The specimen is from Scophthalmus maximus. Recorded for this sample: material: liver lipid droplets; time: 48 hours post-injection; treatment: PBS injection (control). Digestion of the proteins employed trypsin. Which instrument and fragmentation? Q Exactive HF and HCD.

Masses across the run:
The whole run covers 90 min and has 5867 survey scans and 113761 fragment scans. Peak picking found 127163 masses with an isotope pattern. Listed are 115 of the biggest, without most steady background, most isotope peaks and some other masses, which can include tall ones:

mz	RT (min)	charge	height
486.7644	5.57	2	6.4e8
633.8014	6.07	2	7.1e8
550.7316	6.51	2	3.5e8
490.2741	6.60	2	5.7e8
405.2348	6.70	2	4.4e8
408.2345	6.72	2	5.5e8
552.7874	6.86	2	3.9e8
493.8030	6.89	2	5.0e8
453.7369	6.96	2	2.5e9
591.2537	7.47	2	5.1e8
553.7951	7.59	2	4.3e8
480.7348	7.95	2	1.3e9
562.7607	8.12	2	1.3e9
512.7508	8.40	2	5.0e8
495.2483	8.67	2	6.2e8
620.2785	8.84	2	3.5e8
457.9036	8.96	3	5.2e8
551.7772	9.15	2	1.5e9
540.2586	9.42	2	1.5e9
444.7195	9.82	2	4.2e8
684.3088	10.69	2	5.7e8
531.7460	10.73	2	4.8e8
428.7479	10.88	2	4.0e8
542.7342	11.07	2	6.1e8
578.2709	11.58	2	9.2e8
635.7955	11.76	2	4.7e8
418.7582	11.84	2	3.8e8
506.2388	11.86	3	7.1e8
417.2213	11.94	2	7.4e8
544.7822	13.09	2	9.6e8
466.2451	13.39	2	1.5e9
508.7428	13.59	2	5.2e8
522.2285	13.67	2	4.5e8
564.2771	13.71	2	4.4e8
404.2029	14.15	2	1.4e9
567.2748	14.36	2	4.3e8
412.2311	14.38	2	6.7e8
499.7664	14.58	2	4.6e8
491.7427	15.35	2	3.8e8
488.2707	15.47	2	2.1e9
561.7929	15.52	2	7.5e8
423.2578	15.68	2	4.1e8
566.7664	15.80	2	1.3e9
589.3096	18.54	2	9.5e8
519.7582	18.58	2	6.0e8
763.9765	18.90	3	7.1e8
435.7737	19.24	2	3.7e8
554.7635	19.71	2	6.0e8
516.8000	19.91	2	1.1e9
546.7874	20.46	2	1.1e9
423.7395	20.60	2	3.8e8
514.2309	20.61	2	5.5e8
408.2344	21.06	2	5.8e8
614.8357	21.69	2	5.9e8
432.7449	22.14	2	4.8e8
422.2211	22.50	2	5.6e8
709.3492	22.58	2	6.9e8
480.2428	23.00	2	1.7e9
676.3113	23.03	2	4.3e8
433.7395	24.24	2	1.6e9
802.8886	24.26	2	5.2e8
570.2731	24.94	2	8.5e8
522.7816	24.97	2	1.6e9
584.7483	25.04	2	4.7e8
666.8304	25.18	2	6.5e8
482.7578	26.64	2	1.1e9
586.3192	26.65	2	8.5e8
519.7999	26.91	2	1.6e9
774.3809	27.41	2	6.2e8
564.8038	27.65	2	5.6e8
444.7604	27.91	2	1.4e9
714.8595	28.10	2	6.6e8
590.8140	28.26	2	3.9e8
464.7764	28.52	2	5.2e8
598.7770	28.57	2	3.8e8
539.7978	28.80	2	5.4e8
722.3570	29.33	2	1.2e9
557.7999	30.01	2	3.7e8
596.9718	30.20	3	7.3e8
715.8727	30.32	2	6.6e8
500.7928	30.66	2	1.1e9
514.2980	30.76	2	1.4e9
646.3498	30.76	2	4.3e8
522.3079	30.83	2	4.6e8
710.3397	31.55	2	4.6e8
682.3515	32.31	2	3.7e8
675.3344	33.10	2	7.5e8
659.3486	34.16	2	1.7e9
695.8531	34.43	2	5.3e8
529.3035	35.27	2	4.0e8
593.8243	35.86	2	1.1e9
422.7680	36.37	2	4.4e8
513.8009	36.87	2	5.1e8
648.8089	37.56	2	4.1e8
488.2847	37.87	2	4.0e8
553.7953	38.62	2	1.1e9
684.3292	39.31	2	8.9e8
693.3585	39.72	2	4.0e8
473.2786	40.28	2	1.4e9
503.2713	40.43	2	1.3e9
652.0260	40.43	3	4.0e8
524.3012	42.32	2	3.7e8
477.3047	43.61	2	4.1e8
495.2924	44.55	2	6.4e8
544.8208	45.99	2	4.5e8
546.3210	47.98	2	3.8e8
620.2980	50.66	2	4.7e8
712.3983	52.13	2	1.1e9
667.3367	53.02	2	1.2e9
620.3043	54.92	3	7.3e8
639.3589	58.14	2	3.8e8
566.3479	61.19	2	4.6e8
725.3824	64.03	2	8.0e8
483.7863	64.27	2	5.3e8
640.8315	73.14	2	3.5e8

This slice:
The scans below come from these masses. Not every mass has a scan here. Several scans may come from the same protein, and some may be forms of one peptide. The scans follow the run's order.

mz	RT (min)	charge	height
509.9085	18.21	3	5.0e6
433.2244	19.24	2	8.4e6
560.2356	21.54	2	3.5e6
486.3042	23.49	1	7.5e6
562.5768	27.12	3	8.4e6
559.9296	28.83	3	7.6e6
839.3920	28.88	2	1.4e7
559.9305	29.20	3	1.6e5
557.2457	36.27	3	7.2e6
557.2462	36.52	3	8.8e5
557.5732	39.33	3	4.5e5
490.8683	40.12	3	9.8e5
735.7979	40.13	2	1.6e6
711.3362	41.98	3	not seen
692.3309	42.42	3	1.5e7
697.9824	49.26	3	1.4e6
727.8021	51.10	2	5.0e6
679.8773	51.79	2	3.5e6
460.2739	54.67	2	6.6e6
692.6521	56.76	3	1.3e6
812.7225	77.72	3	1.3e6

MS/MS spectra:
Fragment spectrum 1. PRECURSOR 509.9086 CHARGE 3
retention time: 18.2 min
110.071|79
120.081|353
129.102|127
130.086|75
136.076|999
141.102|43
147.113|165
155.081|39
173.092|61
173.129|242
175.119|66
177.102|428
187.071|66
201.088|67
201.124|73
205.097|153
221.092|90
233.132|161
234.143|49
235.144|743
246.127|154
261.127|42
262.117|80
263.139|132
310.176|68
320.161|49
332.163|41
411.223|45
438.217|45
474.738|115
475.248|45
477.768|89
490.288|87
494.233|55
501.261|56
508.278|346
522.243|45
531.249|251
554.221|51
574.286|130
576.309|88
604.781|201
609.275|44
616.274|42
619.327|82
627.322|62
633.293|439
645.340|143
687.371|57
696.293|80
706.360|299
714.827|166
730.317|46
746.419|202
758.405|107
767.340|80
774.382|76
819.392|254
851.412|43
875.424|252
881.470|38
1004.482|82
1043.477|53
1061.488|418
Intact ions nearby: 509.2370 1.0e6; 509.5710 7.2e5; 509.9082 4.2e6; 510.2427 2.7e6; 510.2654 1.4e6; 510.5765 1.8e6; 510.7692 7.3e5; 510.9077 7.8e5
Best hit: VYGFGETEHPTYK [99%]
Assigned peaks: immonium Y (136.076), a2 (235.144), y11^2 (633.293), internal GF-28 (177.102), y9 (1061.488), immonium F (120.081), y4 (508.278), y7 (875.424), y9^2 (531.249), y10^2 (604.781), y12^2 (714.827), y1 (147.113), y4-17^2 (246.127), internal GF (205.097), y5 (645.340), b2 (263.139), y1-18 (129.102), internal YG (221.092), internal GFG (262.117), immonium H (110.071), y6 (774.382), y1-17 (130.086), y2 (310.176), internal GE (187.071), y5-18 (627.322), y9-18 (1043.477), b3 (320.161), y3 (411.223), y9-18^2 (522.243), y7^2 (438.217)

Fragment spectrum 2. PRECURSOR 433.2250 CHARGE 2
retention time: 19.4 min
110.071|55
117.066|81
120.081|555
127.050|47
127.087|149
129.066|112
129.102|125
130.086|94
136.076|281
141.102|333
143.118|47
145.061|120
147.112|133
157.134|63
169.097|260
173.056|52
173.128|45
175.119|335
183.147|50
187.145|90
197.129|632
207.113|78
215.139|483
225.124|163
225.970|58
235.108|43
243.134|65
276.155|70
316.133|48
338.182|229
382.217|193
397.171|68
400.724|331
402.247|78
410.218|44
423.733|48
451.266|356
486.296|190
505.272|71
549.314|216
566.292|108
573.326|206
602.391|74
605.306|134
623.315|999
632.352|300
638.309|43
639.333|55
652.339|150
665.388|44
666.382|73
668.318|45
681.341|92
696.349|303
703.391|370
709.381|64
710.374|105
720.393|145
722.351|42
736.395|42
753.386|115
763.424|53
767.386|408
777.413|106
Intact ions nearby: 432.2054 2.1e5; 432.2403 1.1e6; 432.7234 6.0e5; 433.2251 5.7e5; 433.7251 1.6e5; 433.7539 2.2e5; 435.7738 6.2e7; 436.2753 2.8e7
Best hit: EIGDLYR [98%]
Assigned peaks: y5 (623.315), a2 (215.139), y3 (451.266), y1 (175.119), immonium Y (136.076), y2 (338.182), b2-18 (225.124), y5-18 (605.306), y4 (566.292), b4-18 (397.171), b2 (243.134), y6 (736.395)
Looks chimeric with: SGFSPLEK (2+, m/z 432.73): b2 (145.061), y1 (147.112), y2 (276.155), y4 (486.296), y5 (573.326), y6 (720.393), y7 (777.413)

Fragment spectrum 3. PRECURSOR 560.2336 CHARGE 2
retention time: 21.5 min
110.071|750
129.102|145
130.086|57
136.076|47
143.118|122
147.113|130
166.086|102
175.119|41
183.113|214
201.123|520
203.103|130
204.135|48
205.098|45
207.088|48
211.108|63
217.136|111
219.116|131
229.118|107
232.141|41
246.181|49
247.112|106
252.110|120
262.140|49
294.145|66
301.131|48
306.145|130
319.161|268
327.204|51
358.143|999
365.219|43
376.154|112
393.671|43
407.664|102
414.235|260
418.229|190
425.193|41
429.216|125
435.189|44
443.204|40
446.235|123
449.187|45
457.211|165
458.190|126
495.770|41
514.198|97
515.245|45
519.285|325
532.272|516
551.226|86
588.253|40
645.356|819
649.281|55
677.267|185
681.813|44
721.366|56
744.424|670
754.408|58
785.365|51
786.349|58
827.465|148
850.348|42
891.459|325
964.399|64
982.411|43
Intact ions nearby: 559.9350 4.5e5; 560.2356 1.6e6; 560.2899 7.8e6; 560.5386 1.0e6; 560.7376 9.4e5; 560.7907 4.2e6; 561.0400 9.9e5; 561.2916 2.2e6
Best hit: HNFDYHTW [85%]
Assigned peaks: immonium H (110.071), b5 (677.267), y2 (306.145), b7^2 (458.190), b2 (252.110), b6^2 (407.664), b4 (514.198), p-18^2 (551.226), y7-18 (964.399), immonium Y (136.076), b7-18^2 (449.187), y1 (205.098), y7 (982.411), y6-18 (850.348), y3-18 (425.193), y4-18 (588.253), y3 (443.204)

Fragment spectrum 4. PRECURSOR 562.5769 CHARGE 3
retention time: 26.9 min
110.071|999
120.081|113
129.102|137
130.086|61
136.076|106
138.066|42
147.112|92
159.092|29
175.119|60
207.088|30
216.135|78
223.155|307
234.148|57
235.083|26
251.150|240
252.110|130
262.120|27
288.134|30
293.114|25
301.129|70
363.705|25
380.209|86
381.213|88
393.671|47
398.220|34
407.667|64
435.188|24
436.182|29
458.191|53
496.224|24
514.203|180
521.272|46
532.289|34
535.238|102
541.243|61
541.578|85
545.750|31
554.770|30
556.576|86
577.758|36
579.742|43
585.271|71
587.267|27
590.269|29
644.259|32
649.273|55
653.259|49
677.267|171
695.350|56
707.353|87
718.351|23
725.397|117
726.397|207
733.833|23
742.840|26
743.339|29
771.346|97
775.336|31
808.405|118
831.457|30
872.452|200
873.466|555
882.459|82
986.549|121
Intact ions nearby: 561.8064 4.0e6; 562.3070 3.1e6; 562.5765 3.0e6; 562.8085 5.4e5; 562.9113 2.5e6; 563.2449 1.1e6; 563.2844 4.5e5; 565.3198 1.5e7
Compared with scan 3, the neutral mass is about 566.26 Da heavier. The peaks in common include that scan's b2, b4, b5, b6^2 and b7^2. Moved by the same mass: scan 3's y1 to 771.346 (y6 here).
Best hit: HNFDYHTWGM(+15.99)FSK [99%]
Assigned peaks: immonium H (110.071), b4 (514.203), b5 (677.267), y1-18 (129.102), b2 (252.110), immonium F (120.081), immonium Y (136.076), y6 (771.346), y1 (147.112), y3 (381.213), y6-64 (707.353), p-18^3 (556.576), p-64^3 13C (541.578), y2-18 (216.135), y5 (585.271), internal YH (301.129), b6^2 (407.667), y1-17 (130.086), p-64^3 (541.243), y2 (234.148), a5 (649.273), b7^2 (458.191), b10^2 (653.259), y5-64 (521.272), b9^2 (579.742), y9-18^2 (577.758), b10-18^2 (644.259), internal TW (288.134), immonium W (159.092), internal NF (262.120), b2-17 (235.083), y8-18^2 (496.224)

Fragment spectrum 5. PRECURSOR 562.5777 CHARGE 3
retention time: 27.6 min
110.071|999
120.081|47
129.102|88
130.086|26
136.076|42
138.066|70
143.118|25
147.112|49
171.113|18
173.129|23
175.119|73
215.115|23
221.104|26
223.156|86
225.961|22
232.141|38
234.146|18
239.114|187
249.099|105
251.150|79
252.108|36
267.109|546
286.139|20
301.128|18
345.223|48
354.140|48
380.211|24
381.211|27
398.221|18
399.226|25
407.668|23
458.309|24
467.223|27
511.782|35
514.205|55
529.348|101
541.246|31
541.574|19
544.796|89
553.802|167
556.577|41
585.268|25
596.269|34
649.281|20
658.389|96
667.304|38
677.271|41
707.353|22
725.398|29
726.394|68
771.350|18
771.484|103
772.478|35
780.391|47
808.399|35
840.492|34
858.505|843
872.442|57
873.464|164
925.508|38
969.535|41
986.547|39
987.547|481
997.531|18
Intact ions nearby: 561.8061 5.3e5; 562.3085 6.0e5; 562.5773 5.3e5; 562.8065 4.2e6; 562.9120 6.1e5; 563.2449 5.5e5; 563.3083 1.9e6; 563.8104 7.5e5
Same precursor as scan 4. Shared peaks include that scan's b4, b5, b6^2, y1, y2, y3, y5 and y6.
Best hit: HNFDYHTWGM(+15.99)FSK [99%]
Assigned peaks: immonium H (110.071), y1-18 (129.102), b4 (514.205), y1 (147.112), immonium F (120.081), immonium Y (136.076), b5 (677.271), p-18^3 (556.577), b2 (252.108), y7-64 (808.399), p-64^3 (541.246), y3 (381.211), y1-17 (130.086), y5 (585.268), b6^2 (407.668), y6-64 (707.353), y6 (771.350), y2 (234.146)
Looks chimeric with: HESLEAIIGR (2+, m/z 562.81): y1 (175.119), y2 (232.141), b2 (267.109), y3 (345.223), b3 (354.140), y4 (458.309), b4 (467.223), y5 (529.348), b5 (596.269), y6 (658.389), b6 (667.304), b7 (780.391), y8 (858.505), y9 (987.547)

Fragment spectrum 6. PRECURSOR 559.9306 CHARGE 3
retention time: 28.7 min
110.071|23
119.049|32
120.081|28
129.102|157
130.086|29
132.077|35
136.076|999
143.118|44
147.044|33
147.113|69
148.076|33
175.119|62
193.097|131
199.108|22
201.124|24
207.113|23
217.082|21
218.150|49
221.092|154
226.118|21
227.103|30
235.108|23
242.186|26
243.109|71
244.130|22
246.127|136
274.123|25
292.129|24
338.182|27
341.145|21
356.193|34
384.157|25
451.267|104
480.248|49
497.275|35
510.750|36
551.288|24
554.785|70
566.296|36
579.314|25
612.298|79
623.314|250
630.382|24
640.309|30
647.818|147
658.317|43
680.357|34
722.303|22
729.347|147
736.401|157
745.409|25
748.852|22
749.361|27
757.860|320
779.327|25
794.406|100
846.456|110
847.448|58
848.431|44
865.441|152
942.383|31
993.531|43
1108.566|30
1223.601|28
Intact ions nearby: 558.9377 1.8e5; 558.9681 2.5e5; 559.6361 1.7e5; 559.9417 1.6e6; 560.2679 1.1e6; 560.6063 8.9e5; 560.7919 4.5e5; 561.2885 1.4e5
Against scan 2, the neutral mass is about 812.33 Da heavier. The peaks in common include scan 2's y1, y2, y3, y4, y5 and y6.
Best hit: YGYAN(+0.98)DKEIGDLYR [99%]
Assigned peaks: immonium Y (136.076), y13^2 (757.860), y5 (623.314), y6 (736.401), b2 (221.092), y7 (865.441), y11^2 (647.818), y12^2 (729.347), a2 (193.097), y3 (451.267), y10^2 (612.298), y9^2 (554.785), y1 (175.119), y8 (993.531), y4 (566.296), y8^2 (497.275), b8 (942.383), y9 (1108.566), y10 (1223.601), y13-18^2 13C (749.361), y2 (338.182), b3 (384.157), internal GYA (292.129), internal YA-28 (207.113), internal YA (235.108), y13-18^2 (748.852), internal DK (244.130)

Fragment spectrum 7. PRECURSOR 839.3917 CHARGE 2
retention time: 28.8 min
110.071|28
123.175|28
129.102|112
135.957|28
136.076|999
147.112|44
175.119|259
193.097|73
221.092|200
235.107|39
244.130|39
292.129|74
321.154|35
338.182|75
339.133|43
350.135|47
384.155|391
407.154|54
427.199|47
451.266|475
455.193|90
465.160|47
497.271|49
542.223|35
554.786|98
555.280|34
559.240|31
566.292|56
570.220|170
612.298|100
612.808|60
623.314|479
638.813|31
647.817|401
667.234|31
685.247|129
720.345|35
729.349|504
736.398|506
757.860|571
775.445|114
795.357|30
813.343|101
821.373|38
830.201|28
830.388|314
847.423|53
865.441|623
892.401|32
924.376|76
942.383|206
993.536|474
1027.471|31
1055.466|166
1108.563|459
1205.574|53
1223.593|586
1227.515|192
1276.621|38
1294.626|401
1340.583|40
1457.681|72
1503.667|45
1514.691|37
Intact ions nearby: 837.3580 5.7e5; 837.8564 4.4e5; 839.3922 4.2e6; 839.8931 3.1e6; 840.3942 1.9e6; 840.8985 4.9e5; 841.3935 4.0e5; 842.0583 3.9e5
The same neutral mass as scan 6, at another charge and at about the same time. Recurring here: that scan's y8^2, y9, y9^2, y10, y10^2, y11^2, y12^2 and y13^2.
Best hit: YGYAN(+0.98)DKEIGDLYR [99%]
Assigned peaks: immonium Y (136.076), y7 (865.441), y10 (1223.593), y13^2 (757.860), y6 (736.398), y12^2 (729.349), y5 (623.314), y3 (451.266), y8 (993.536), y9 (1108.563), y11^2 (647.817), y11 (1294.626), b3 (384.155), p-18^2 (830.388), y1 (175.119), b8 (942.383), b2 (221.092), b11 (1227.515), b5 (570.220), b9 (1055.466), b6 (685.247), b7 (813.343), y10^2 (612.298), y9^2 (554.786), b4 (455.193), b8-18 (924.376), y2 (338.182), internal GYA (292.129), a2 (193.097), y12 (1457.681), y4 (566.292), internal GYAN(+0.98) (407.154), y7-18 (847.423), y10-18 (1205.574), y8^2 (497.271), internal YAN(+0.98) (350.135), a4 (427.199), internal YAN(+0.98)D (465.160), b13 (1503.667), internal YA (235.107), internal DK (244.130), y11-18 (1276.621), a5 (542.223), y12-18^2 (720.345), y2-17 (321.154), a9 (1027.471), y11-18^2 (638.813), b6-18 (667.234)

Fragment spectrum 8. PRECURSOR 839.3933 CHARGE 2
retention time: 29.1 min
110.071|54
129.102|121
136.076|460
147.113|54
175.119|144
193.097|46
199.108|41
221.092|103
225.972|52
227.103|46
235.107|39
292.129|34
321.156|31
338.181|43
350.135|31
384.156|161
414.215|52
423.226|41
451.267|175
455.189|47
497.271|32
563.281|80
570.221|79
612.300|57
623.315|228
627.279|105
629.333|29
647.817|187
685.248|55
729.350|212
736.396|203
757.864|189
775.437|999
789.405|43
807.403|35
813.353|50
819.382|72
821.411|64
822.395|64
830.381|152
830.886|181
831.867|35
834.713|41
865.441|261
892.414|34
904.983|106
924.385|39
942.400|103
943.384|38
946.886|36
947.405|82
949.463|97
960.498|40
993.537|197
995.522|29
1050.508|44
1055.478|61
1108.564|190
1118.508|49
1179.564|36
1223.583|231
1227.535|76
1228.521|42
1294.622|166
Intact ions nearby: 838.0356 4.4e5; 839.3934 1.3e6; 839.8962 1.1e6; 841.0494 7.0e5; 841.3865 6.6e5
Same neutral mass as scan 6, in a different charge state and at about the same time. Recurring here: that scan's y8, y8^2, y9, y10, y10^2, y11^2, y12^2 and y13^2.
Best hit: YGYAN(+0.98)DKEIGDLYR [99%]
Assigned peaks: immonium Y (136.076), y7 (865.441), y10 (1223.583), y5 (623.315), y12^2 (729.350), y6 (736.396), y8 (993.537), y9 (1108.564), y13^2 (757.864), y11^2 (647.817), p-17^2 (830.886), y3 (451.267), y11 (1294.622), b3 (384.156), p-18^2 (830.381), y1 (175.119), b2 (221.092), b5 (570.221), b11 (1227.535), b9 (1055.478), y10^2 (612.300), b6 (685.248), b7 (813.353), b4 (455.189), a2 (193.097), y2 (338.181), b8-18 (924.385), internal YA (235.107), internal GYA (292.129), y8^2 (497.271), internal YAN(+0.98) (350.135), y2-17 (321.156)

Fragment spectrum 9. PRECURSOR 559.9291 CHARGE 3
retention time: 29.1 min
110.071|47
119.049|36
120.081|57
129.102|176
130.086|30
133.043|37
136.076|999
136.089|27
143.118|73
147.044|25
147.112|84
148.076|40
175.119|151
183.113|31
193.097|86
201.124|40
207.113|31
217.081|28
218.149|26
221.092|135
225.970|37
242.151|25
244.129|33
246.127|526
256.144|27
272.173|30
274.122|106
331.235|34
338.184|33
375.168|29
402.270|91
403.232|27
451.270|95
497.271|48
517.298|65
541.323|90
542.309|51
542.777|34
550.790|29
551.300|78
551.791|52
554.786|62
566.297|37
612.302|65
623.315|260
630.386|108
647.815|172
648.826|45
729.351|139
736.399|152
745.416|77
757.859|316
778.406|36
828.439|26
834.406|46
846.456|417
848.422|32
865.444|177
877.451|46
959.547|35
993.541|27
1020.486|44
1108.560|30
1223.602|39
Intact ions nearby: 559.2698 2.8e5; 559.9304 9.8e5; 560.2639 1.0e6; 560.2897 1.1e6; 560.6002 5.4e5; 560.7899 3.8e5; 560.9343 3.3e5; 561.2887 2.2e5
Same neutral mass as scan 7, at another charge and at about the same time. Recurring here: scan 7's y8^2, y9, y9^2, y10, y10^2, y11^2, y12^2 and y13^2.
Best hit: YGYAN(+0.98)DKEIGDLYR [99%]
Assigned peaks: immonium Y (136.076), y13^2 (757.859), y5 (623.315), y7 (865.444), y11^2 (647.815), y6 (736.399), y1 (175.119), y12^2 (729.351), b2 (221.092), y3 (451.270), a2 (193.097), y10^2 (612.302), y9^2 (554.786), y8^2 (497.271), y10 (1223.602), y4 (566.297), y2 (338.184), internal DK (244.129), y7-17 (848.422), y9 (1108.560), y8 (993.541)

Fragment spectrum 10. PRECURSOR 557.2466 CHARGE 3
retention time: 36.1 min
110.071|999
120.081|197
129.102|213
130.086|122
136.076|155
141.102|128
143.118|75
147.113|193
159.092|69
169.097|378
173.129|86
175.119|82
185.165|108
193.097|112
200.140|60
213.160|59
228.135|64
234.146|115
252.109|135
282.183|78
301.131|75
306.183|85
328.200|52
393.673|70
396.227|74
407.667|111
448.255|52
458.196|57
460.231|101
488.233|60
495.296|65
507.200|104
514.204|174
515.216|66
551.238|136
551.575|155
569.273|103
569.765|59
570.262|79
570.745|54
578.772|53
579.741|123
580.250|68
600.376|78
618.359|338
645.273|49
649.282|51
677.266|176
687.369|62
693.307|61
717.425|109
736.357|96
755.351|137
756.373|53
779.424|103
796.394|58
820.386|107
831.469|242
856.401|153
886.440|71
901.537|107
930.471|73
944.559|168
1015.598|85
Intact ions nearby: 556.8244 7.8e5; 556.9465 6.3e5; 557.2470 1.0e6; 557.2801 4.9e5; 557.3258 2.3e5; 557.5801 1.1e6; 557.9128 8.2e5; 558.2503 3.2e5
Against scan 4, this peptide measures about 15.99 Da lighter. Shared peaks include that scan's b2, b4, b5, b6^2, b7^2, b9^2, y1 and y2. Moved by the same mass: scan 4's y5 to 569.273, y6 to 755.351.
Best hit: HNFDYHTWGMFSK [99%]
Assigned peaks: immonium H (110.071), y1-18 (129.102), immonium F (120.081), y1 (147.113), b5 (677.266), b4 (514.204), immonium Y (136.076), p-17^3 (551.575), y7 (856.401), y6 (755.351), b8^2 (551.238), b2 (252.109), b9^2 (579.741), y1-17 (130.086), y2 (234.146), b6^2 (407.667), y5 (569.273), y9-17^2 (570.262), internal YH (301.131), immonium W (159.092), y8-18^2 (488.233), y9-18^2 (569.765), b7^2 (458.196), b9-18^2 (570.745), y9^2 (578.772)

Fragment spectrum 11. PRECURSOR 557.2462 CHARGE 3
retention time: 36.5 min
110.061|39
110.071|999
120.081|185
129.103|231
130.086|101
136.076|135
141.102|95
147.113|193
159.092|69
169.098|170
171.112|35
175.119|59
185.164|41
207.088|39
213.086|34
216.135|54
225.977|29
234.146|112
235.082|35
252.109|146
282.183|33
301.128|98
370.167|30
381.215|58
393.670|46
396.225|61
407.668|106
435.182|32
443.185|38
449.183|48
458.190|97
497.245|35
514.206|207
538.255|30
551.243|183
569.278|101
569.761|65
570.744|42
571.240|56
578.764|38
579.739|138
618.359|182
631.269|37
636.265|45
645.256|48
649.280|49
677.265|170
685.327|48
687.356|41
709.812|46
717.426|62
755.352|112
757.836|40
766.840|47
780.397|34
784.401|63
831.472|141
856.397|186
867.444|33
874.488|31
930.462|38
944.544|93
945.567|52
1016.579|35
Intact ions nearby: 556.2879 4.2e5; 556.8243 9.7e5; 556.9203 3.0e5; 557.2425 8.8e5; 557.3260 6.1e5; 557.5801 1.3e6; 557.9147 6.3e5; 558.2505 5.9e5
The same precursor as scan 10 and at about the same time. Recurring here: that scan's b7^2, b9^2, y1, y2, y5, y6, y7 and y9^2.
Best hit: HNFDYHTWGMFSK [99%]
Assigned peaks: immonium H (110.071), y1-18 (129.103), b4 (514.206), y1 (147.113), y7 (856.397), immonium F (120.081), p-18^3 (551.243), b5 (677.265), b2 (252.109), b9^2 (579.739), immonium Y (136.076), y2 (234.146), y6 (755.352), b6^2 (407.668), y1-17 (130.086), y5 (569.278), internal YH (301.128), b7^2 (458.190), immonium W (159.092), y9-18^2 (569.761), y3 (381.215), y2-18 (216.135), b7-18^2 (449.183), b10^2 (645.256), y12^2 (766.840), y11^2 (709.812), b10-18^2 (636.265), b9-18^2 (570.744), y12-18^2 (757.836), y9^2 (578.764), b2-17 (235.082)

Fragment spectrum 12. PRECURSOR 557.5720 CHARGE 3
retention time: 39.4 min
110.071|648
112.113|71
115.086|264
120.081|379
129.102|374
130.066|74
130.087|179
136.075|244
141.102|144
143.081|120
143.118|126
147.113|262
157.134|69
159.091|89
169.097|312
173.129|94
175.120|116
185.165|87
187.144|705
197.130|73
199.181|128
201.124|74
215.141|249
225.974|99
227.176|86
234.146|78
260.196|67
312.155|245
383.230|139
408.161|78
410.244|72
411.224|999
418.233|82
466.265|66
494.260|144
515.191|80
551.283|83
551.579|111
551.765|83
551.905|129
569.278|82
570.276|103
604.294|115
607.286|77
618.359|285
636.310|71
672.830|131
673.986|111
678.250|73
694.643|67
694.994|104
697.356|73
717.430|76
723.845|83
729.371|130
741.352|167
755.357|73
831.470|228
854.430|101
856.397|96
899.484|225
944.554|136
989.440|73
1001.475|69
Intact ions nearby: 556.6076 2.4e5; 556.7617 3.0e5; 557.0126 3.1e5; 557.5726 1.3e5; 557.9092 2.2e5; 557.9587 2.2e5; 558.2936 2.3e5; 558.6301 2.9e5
Relative to scan 10, the neutral mass is about 0.98 Da heavier. Shared peaks include that scan's y1, y2, y5, y6 and y7. Shifted by that mass, divided by the ion's charge: scan 10's b4 to 515.191, b5 to 678.250, b6^2 to 408.161.
Best hit: HN(+0.98)FDYHTWGMFSK [85%]
Assigned peaks: immonium H (110.071), immonium F (120.081), y1-18 (129.102), y1 (147.113), immonium Y (136.075), y1-17 (130.087), p-17^3 (551.905), y7 (856.397), immonium W (159.091), y5 (569.278), b4 (515.191), b6^2 (408.161), y2 (234.146), b5 (678.250), y6 (755.357)

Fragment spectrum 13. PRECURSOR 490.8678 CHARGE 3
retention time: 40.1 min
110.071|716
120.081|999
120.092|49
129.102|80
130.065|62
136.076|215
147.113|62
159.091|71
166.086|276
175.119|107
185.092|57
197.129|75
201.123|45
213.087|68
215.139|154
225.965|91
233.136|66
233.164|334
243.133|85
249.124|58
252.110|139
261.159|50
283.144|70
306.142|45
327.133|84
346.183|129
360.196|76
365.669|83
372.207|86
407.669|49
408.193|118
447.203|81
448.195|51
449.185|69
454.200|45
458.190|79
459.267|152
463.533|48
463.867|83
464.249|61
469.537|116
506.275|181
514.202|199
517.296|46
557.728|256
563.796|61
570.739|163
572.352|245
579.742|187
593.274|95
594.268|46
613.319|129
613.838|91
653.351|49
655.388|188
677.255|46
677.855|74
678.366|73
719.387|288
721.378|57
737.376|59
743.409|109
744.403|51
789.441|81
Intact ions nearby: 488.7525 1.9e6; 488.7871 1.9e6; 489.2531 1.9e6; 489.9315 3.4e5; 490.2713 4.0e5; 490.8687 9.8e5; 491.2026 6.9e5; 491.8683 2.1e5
Compared with scan 4, this peptide measures about 215.13 Da lighter. Shared peaks include scan 4's b2, b4, b5, b6^2, b7^2 and b9^2. Moved by the same mass: scan 4's y3 to 166.086 (y1 here).
Best hit: HNFDYHTWGM(+15.99)F [98%]
Assigned peaks: immonium F (120.081), immonium H (110.071), y1 (166.086), immonium Y (136.076), b4 (514.202), b9^2 (579.742), b9-18^2 (570.739), b2 (252.110), p-64^3 (469.537), y5-64 (593.274), b7^2 (458.190), immonium W (159.091), b7-18^2 (449.185), y2-64 (249.124), b6^2 (407.669), b5 (677.255)

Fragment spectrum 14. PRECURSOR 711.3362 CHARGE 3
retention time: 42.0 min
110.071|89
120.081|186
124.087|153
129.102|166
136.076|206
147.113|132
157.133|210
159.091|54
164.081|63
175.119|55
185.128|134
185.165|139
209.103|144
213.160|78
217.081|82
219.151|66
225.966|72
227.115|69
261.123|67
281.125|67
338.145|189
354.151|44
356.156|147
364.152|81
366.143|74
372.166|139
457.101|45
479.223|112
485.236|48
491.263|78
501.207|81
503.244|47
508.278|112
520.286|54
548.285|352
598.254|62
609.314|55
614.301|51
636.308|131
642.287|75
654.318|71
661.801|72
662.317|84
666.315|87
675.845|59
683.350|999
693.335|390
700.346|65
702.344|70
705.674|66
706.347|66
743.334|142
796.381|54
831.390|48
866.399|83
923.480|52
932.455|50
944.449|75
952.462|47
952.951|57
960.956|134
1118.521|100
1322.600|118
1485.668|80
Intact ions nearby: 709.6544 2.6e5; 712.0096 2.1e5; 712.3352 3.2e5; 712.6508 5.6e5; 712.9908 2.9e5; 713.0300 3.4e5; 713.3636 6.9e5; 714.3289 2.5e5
Best hit: LASEFVYGFGETEH(+57.02)PTYK [70%]
Assigned peaks: a2 (157.133), immonium Y (136.076), immonium F (120.081), y1-18 (129.102), y12^2 (743.334), b2 (185.128), y1 (147.113), y11 (1322.600), y4 (508.278), y9 (1118.521), immonium H (110.071), y14^2 (866.399), internal SEF (364.152), y12 (1485.668), y11^2 (661.801), y5 (702.344), p-17^3 (705.674), y7 (932.455), y6 (831.390)

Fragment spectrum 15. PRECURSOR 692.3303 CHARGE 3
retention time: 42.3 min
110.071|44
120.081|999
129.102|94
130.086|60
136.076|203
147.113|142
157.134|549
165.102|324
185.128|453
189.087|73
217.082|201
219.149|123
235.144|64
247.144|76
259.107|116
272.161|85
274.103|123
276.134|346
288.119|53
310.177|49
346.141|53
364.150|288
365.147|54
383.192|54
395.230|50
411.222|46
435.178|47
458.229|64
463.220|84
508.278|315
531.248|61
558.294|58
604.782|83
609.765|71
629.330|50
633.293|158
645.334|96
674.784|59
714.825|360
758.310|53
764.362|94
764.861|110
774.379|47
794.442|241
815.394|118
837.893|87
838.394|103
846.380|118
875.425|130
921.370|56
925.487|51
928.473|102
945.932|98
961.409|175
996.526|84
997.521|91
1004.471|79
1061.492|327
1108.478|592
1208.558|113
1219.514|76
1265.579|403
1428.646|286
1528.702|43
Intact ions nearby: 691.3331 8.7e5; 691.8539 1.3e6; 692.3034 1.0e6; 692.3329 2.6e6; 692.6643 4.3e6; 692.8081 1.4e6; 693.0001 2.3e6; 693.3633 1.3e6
Against scan 1, the neutral mass is about 547.27 Da heavier. Shared peaks include that scan's y5, y6, y7, y9, y9^2, y10^2, y11^2 and y12^2.
Best hit: LASEFVYGFGETEHPTYK [99%]
Assigned peaks: immonium F (120.081), a2 (157.134), b2 (185.128), y11 (1265.579), y12^2 (714.825), y9 (1061.492), y4 (508.278), internal SEF (364.150), y12 (1428.646), immonium Y (136.076), internal SE (217.082), y11^2 (633.293), y1 (147.113), y7 (875.425), internal FV-28 (219.149), y10 (1208.558), y13^2 13C (764.861), y14^2 13C (838.394), y16^2 (945.932), y5 (645.334), y13^2 (764.362), y1-18 (129.102), y14^2 (837.893), b3 (272.161), internal SEFV (463.220), y10^2 (604.782), y8 (1004.471), internal FV (247.144), internal SE-28 (189.087), y9^2 (531.248), y1-17 (130.086), b4-18 (383.192), internal ASE (288.119), internal SEF-18 (346.141), b6-18 (629.330), y2 (310.177), y6 (774.379), y3 (411.222), immonium H (110.071)

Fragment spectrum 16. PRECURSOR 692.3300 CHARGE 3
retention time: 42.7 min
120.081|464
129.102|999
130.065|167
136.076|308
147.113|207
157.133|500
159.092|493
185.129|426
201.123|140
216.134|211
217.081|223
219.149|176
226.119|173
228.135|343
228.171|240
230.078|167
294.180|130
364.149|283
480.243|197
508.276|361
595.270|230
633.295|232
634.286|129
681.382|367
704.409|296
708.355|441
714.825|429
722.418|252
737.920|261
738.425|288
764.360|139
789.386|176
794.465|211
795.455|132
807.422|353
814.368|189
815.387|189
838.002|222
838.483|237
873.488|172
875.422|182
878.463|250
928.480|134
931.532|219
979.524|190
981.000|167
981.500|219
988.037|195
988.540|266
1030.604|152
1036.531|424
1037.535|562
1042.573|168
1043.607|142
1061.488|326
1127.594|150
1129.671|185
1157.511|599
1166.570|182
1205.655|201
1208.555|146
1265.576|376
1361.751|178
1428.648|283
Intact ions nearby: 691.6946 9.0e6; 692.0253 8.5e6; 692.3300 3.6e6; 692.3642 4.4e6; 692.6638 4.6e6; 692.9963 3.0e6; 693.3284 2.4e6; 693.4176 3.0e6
The same precursor as scan 15 and at about the same time. The peaks in common include that scan's y7, y9, y10, y11, y11^2, y12, y12^2 and y13^2.
Best hit: LASEFVYGFGETEHPTYK [99%]
Assigned peaks: y1-18 (129.102), a2 (157.133), immonium F (120.081), y12^2 (714.825), b2 (185.129), y11 (1265.576), y4 (508.276), y9 (1061.488), immonium Y (136.076), internal SEF (364.149), y12 (1428.648), y11^2 (633.295), y1 (147.113), y7 (875.422), y10 (1208.555), y13^2 (764.360)

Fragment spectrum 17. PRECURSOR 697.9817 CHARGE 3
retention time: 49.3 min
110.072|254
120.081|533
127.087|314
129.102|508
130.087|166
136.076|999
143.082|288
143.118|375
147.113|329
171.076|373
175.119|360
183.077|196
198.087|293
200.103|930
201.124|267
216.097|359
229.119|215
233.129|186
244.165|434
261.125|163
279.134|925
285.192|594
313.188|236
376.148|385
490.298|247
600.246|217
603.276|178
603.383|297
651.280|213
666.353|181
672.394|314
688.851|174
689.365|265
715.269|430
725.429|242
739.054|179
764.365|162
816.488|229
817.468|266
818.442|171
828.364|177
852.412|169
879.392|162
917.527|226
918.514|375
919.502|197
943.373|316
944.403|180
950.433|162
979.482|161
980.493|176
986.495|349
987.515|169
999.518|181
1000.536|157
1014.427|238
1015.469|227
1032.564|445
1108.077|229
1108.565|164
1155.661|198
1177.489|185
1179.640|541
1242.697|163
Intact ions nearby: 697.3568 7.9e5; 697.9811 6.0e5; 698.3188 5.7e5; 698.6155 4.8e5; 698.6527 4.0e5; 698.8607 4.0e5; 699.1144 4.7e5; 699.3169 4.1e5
Best hit: AAGIPYDVQYADIDYM(+15.99)DR [99%]
Assigned peaks: immonium Y (136.076), b3 (200.103), a4 (285.192), y5 (715.269), internal PYD (376.148), y1 (175.119), y7 (943.373), b2 (143.082), y8 (1014.427), b4 (313.188), y4 (600.246), y9 (1177.489), internal PYDVQ (603.276), y6 (828.364), y7-64 (879.392)

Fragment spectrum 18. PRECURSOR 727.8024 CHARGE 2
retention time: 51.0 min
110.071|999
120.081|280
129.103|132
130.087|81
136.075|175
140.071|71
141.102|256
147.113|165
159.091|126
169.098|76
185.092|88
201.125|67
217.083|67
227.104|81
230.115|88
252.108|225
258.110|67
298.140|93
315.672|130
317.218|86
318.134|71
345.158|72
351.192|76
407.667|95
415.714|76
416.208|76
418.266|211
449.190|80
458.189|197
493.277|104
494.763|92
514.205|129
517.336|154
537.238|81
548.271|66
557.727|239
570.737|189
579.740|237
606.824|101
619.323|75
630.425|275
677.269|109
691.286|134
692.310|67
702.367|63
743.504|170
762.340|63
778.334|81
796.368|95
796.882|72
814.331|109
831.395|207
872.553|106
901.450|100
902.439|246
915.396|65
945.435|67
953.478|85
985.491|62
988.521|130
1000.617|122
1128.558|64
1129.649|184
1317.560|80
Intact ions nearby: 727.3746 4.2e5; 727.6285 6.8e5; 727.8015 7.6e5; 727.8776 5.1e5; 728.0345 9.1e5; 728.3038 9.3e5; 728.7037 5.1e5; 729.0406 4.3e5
Against scan 13, this peptide measures about 15.99 Da lighter. Shared peaks include scan 13's b2, b4, b5, b6^2, b7^2 and b9^2.
Best hit: HNFDYHTWGMF [99%]
Assigned peaks: immonium H (110.071), immonium F (120.081), b9^2 (579.740), b2 (252.108), b7^2 (458.189), b9-18^2 (570.737), immonium Y (136.075), b4 (514.205), immonium W (159.091), b5 (677.269), b6 (814.331), b6^2 (407.667), y6 (778.334), b7-18^2 (449.190), internal TWG (345.158)

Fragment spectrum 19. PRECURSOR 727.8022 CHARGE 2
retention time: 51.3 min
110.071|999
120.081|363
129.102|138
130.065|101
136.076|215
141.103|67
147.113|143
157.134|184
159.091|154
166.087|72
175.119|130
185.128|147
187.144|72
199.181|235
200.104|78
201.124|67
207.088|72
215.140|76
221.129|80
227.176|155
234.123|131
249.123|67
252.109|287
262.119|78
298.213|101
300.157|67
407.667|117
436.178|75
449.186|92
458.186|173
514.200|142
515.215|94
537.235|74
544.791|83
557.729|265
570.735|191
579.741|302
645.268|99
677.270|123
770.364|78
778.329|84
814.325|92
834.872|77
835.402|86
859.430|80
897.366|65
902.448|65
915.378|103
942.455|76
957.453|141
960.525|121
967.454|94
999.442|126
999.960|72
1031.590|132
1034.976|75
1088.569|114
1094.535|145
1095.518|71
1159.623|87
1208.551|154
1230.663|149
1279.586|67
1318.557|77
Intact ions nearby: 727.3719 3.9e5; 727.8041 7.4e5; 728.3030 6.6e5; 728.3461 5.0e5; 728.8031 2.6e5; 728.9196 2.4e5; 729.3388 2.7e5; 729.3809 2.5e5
Same precursor as scan 18 and at about the same time. The peaks in common include that scan's b2, b4, b5, b6, b6^2, b7^2, b9^2 and y6.
Best hit: HNFDYHTWGMF [99%]
Assigned peaks: immonium H (110.071), immonium F (120.081), b9^2 (579.741), b2 (252.109), immonium Y (136.076), b9-18^2 (570.735), b7^2 (458.186), immonium W (159.091), b4 (514.200), internal NF-28 (234.123), b5 (677.270), b6^2 (407.667), b7 (915.378), b10^2 (645.268), b6 (814.325), b7-18^2 (449.186), y6 (778.329), internal NF (262.119), y1 (166.087), b7-18 (897.366)

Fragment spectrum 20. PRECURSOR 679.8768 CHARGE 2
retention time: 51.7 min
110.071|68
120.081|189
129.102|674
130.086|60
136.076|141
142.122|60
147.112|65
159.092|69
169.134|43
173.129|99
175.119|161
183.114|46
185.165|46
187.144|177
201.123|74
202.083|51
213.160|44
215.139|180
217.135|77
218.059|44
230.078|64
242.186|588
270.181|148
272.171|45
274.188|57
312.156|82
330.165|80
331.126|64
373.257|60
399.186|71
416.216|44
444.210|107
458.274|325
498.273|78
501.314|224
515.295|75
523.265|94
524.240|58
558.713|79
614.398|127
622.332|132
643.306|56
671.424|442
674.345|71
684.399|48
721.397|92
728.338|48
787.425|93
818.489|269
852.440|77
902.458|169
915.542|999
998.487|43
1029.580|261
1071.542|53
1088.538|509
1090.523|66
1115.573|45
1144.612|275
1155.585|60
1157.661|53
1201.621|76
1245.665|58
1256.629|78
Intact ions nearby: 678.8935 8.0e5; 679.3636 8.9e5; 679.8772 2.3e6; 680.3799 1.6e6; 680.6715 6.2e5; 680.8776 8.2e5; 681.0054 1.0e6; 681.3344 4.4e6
Best hit: LTDNPFGIQVVR [99%]
Assigned peaks: y8 (915.542), y6 (671.424), y8^2 (458.274), y10 (1144.612), y7 (818.489), y9 (1029.580), y4 (501.314), immonium F (120.081), b2 (215.139), a2 (187.144), y1 (175.119), y5 (614.398), b4 (444.210), b3-18 (312.156), b3 (330.165), y9^2 (515.295), internal TDN (331.126), internal DN (230.078), y3 (373.257), y11 (1245.665), b5-17 (524.240), y2 (274.188), internal DN-28 (202.083), a4 (416.216)

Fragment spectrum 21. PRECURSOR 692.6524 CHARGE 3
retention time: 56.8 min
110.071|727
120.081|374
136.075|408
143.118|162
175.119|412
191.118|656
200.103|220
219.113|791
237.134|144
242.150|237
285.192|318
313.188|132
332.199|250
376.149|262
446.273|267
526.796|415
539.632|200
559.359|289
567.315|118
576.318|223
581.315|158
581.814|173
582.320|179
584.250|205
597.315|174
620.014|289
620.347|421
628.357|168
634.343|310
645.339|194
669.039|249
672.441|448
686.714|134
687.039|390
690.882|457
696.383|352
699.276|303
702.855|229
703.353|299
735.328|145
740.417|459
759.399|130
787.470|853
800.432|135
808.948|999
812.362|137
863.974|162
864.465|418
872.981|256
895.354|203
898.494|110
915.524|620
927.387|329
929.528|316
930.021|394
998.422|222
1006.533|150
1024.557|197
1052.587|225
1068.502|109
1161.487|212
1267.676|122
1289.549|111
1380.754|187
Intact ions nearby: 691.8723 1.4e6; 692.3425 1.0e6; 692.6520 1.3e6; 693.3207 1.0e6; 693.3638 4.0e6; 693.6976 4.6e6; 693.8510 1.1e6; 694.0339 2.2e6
Against scan 17, this peptide measures about 15.99 Da lighter. The peaks in common include scan 17's b3, b4 and y1. Shifted by that mass: scan 17's y4 to 584.250, y5 to 699.276, y6 to 812.362, y7 to 927.387, y8 to 998.422.
Best hit: AAGIPYDVQYADIDYMDR [90%]
Assigned peaks: y1 (175.119), immonium Y (136.075), y7 (927.387), a4 (285.192), y5 (699.276), y8 (998.422), b3 (200.103), y9 (1161.487), y4 (584.250), y6 (812.362), b4 (313.188), y10 (1289.549)
Looks chimeric with: AFLQHVLSQHQDLLSAIR (3+, m/z 692.72): b2 (219.113), b3 (332.199), y4 (446.273), y5 (559.359), b5 (597.315), y6 (672.441), b6 (696.383), y7 (787.470), y8 (915.524), b9 (1024.557), y9 (1052.587), y11 (1267.676), y12 (1380.754)

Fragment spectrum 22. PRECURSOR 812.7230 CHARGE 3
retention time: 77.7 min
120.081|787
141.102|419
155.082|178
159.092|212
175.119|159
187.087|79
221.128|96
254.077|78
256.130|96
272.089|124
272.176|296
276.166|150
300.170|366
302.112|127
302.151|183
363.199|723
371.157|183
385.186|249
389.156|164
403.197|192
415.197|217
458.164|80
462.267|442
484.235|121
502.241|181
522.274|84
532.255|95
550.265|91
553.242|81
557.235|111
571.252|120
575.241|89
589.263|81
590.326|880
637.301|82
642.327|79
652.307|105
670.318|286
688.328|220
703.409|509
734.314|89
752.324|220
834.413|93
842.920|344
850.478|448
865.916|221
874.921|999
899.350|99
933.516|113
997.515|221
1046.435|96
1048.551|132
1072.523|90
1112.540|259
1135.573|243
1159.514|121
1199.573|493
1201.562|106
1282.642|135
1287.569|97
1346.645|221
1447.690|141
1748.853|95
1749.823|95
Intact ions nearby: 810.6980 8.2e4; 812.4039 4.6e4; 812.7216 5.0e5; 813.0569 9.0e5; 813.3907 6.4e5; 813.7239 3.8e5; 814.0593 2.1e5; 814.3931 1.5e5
Best hit: IWDSSVPGFTFSDM(+15.99)FIQVSTR [99%]
Assigned peaks: y15^2 (874.921), y5 (590.326), immonium F (120.081), y3 (363.199), y6 (703.409), y10 (1199.573), y7 (850.478), y4 (462.267), b2 (300.170), y15-64^2 (842.920), a2 (272.176), b6-18 (670.318), y9 (1112.540), y10-64 (1135.573), y11 (1346.645), y15-18^2 (865.916), y8 (997.515), b6 (688.328), b3 (415.197), immonium W (159.092), internal PGFT (403.197), internal PGF (302.151), internal PG (155.082), y1 (175.119), y2 (276.166), y12 (1447.690), y11-64 (1282.642), internal WD (302.112), b5-18 (571.252), y8-64 (933.516), internal PGFTF (550.265), internal PGFTFS (637.301), b5 (589.263)

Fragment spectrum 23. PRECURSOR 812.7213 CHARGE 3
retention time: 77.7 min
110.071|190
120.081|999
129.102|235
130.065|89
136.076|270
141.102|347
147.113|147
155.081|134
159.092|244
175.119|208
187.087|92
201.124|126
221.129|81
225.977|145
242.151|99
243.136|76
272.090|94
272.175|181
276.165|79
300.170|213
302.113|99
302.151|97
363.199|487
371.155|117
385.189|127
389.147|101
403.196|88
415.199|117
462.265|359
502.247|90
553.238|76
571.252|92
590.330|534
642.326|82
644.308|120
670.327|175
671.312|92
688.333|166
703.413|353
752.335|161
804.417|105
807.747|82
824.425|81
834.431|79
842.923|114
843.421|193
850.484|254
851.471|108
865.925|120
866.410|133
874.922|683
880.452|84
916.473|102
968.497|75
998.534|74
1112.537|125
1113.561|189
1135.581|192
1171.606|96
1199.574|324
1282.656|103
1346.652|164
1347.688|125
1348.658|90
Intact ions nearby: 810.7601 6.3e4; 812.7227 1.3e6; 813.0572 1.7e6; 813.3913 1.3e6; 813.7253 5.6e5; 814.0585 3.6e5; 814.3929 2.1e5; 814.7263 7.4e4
The same precursor as scan 22 and at about the same time. The peaks in common include that scan's y4, y5, y6, y7, y9, y10, y11 and y15^2.
Best hit: IWDSSVPGFTFSDM(+15.99)FIQVSTR [99%]
Assigned peaks: immonium F (120.081), y15^2 (874.922), y5 (590.330), y3 (363.199), y4 (462.265), y6 (703.413), y10 (1199.574), y7 (850.484), immonium W (159.092), b2 (300.170), y1 (175.119), y15-64^2 13C (843.421), y10-64 (1135.581), a2 (272.175), b6-18 (670.327), b6 (688.333), y11 (1346.652), internal PG (155.081), y15-17^2 (866.410), y9 (1112.537), y15-18^2 (865.925), b3 (415.199), y15-64^2 (842.923), internal WDS (389.147), internal WD (302.113), internal IQ (242.151), internal PGF (302.151), b5-18 (571.252), internal PGFT (403.196), y2 (276.165)

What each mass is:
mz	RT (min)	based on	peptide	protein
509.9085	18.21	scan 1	VYGFGETEHPTYK	alpha-glucosidase (A0A8D3C296)
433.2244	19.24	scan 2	EIGDLYR	alpha-glucosidase (A0A8D3C296)
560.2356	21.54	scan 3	HNFDYHTW	alpha-glucosidase (A0A8D3C296)
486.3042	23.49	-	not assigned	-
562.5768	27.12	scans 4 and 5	HNFDYHTWGM(+15.99)FSK	alpha-glucosidase (A0A8D3C296)
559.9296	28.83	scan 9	YGYAN(+0.98)DKEIGDLYR	alpha-glucosidase (A0A8D3C296)
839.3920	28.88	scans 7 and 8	YGYAN(+0.98)DKEIGDLYR	alpha-glucosidase (A0A8D3C296)
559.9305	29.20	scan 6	YGYAN(+0.98)DKEIGDLYR	alpha-glucosidase (A0A8D3C296)
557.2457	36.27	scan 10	HNFDYHTWGMFSK	alpha-glucosidase (A0A8D3C296)
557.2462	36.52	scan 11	HNFDYHTWGMFSK	alpha-glucosidase (A0A8D3C296)
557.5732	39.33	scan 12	HN(+0.98)FDYHTWGMFSK	alpha-glucosidase (A0A8D3C296)
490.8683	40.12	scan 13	HNFDYHTWGM(+15.99)F	alpha-glucosidase (A0A8D3C296)
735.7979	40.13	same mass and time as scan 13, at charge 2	HNFDYHTWGM(+15.99)F	alpha-glucosidase (A0A8D3C296)
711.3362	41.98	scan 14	LASEFVYGFGETEH(+57.02)PTYK (uncertain)	alpha-glucosidase (A0A8D3C296), if the peptide is right
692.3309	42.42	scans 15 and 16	LASEFVYGFGETEHPTYK	alpha-glucosidase (A0A8D3C296)
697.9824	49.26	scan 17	AAGIPYDVQYADIDYM(+15.99)DR	alpha-glucosidase (A0A8D3C296)
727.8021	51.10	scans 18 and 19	HNFDYHTWGMF	alpha-glucosidase (A0A8D3C296)
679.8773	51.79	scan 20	LTDNPFGIQVVR	alpha-glucosidase (A0A8D3C296)
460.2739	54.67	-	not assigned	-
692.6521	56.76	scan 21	AAGIPYDVQYADIDYMDR	alpha-glucosidase (A0A8D3C296)
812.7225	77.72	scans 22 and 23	IWDSSVPGFTFSDM(+15.99)FIQVSTR	alpha-glucosidase (A0A8D3C296)

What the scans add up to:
- Scans 1, 2, 3, 4, 5, 6, 7, 8, 9, 10, 11, 12, 13, 15, 16, 17, 18, 19, 20, 21, 22 and 23: 10 peptides of alpha-glucosidase (si, A0A8D3C296). These scans cover residues 1058-1069, 1076-1127, 1222-1235 and 1239-1256 of its 1825 residues. Scan 14 may belong here too.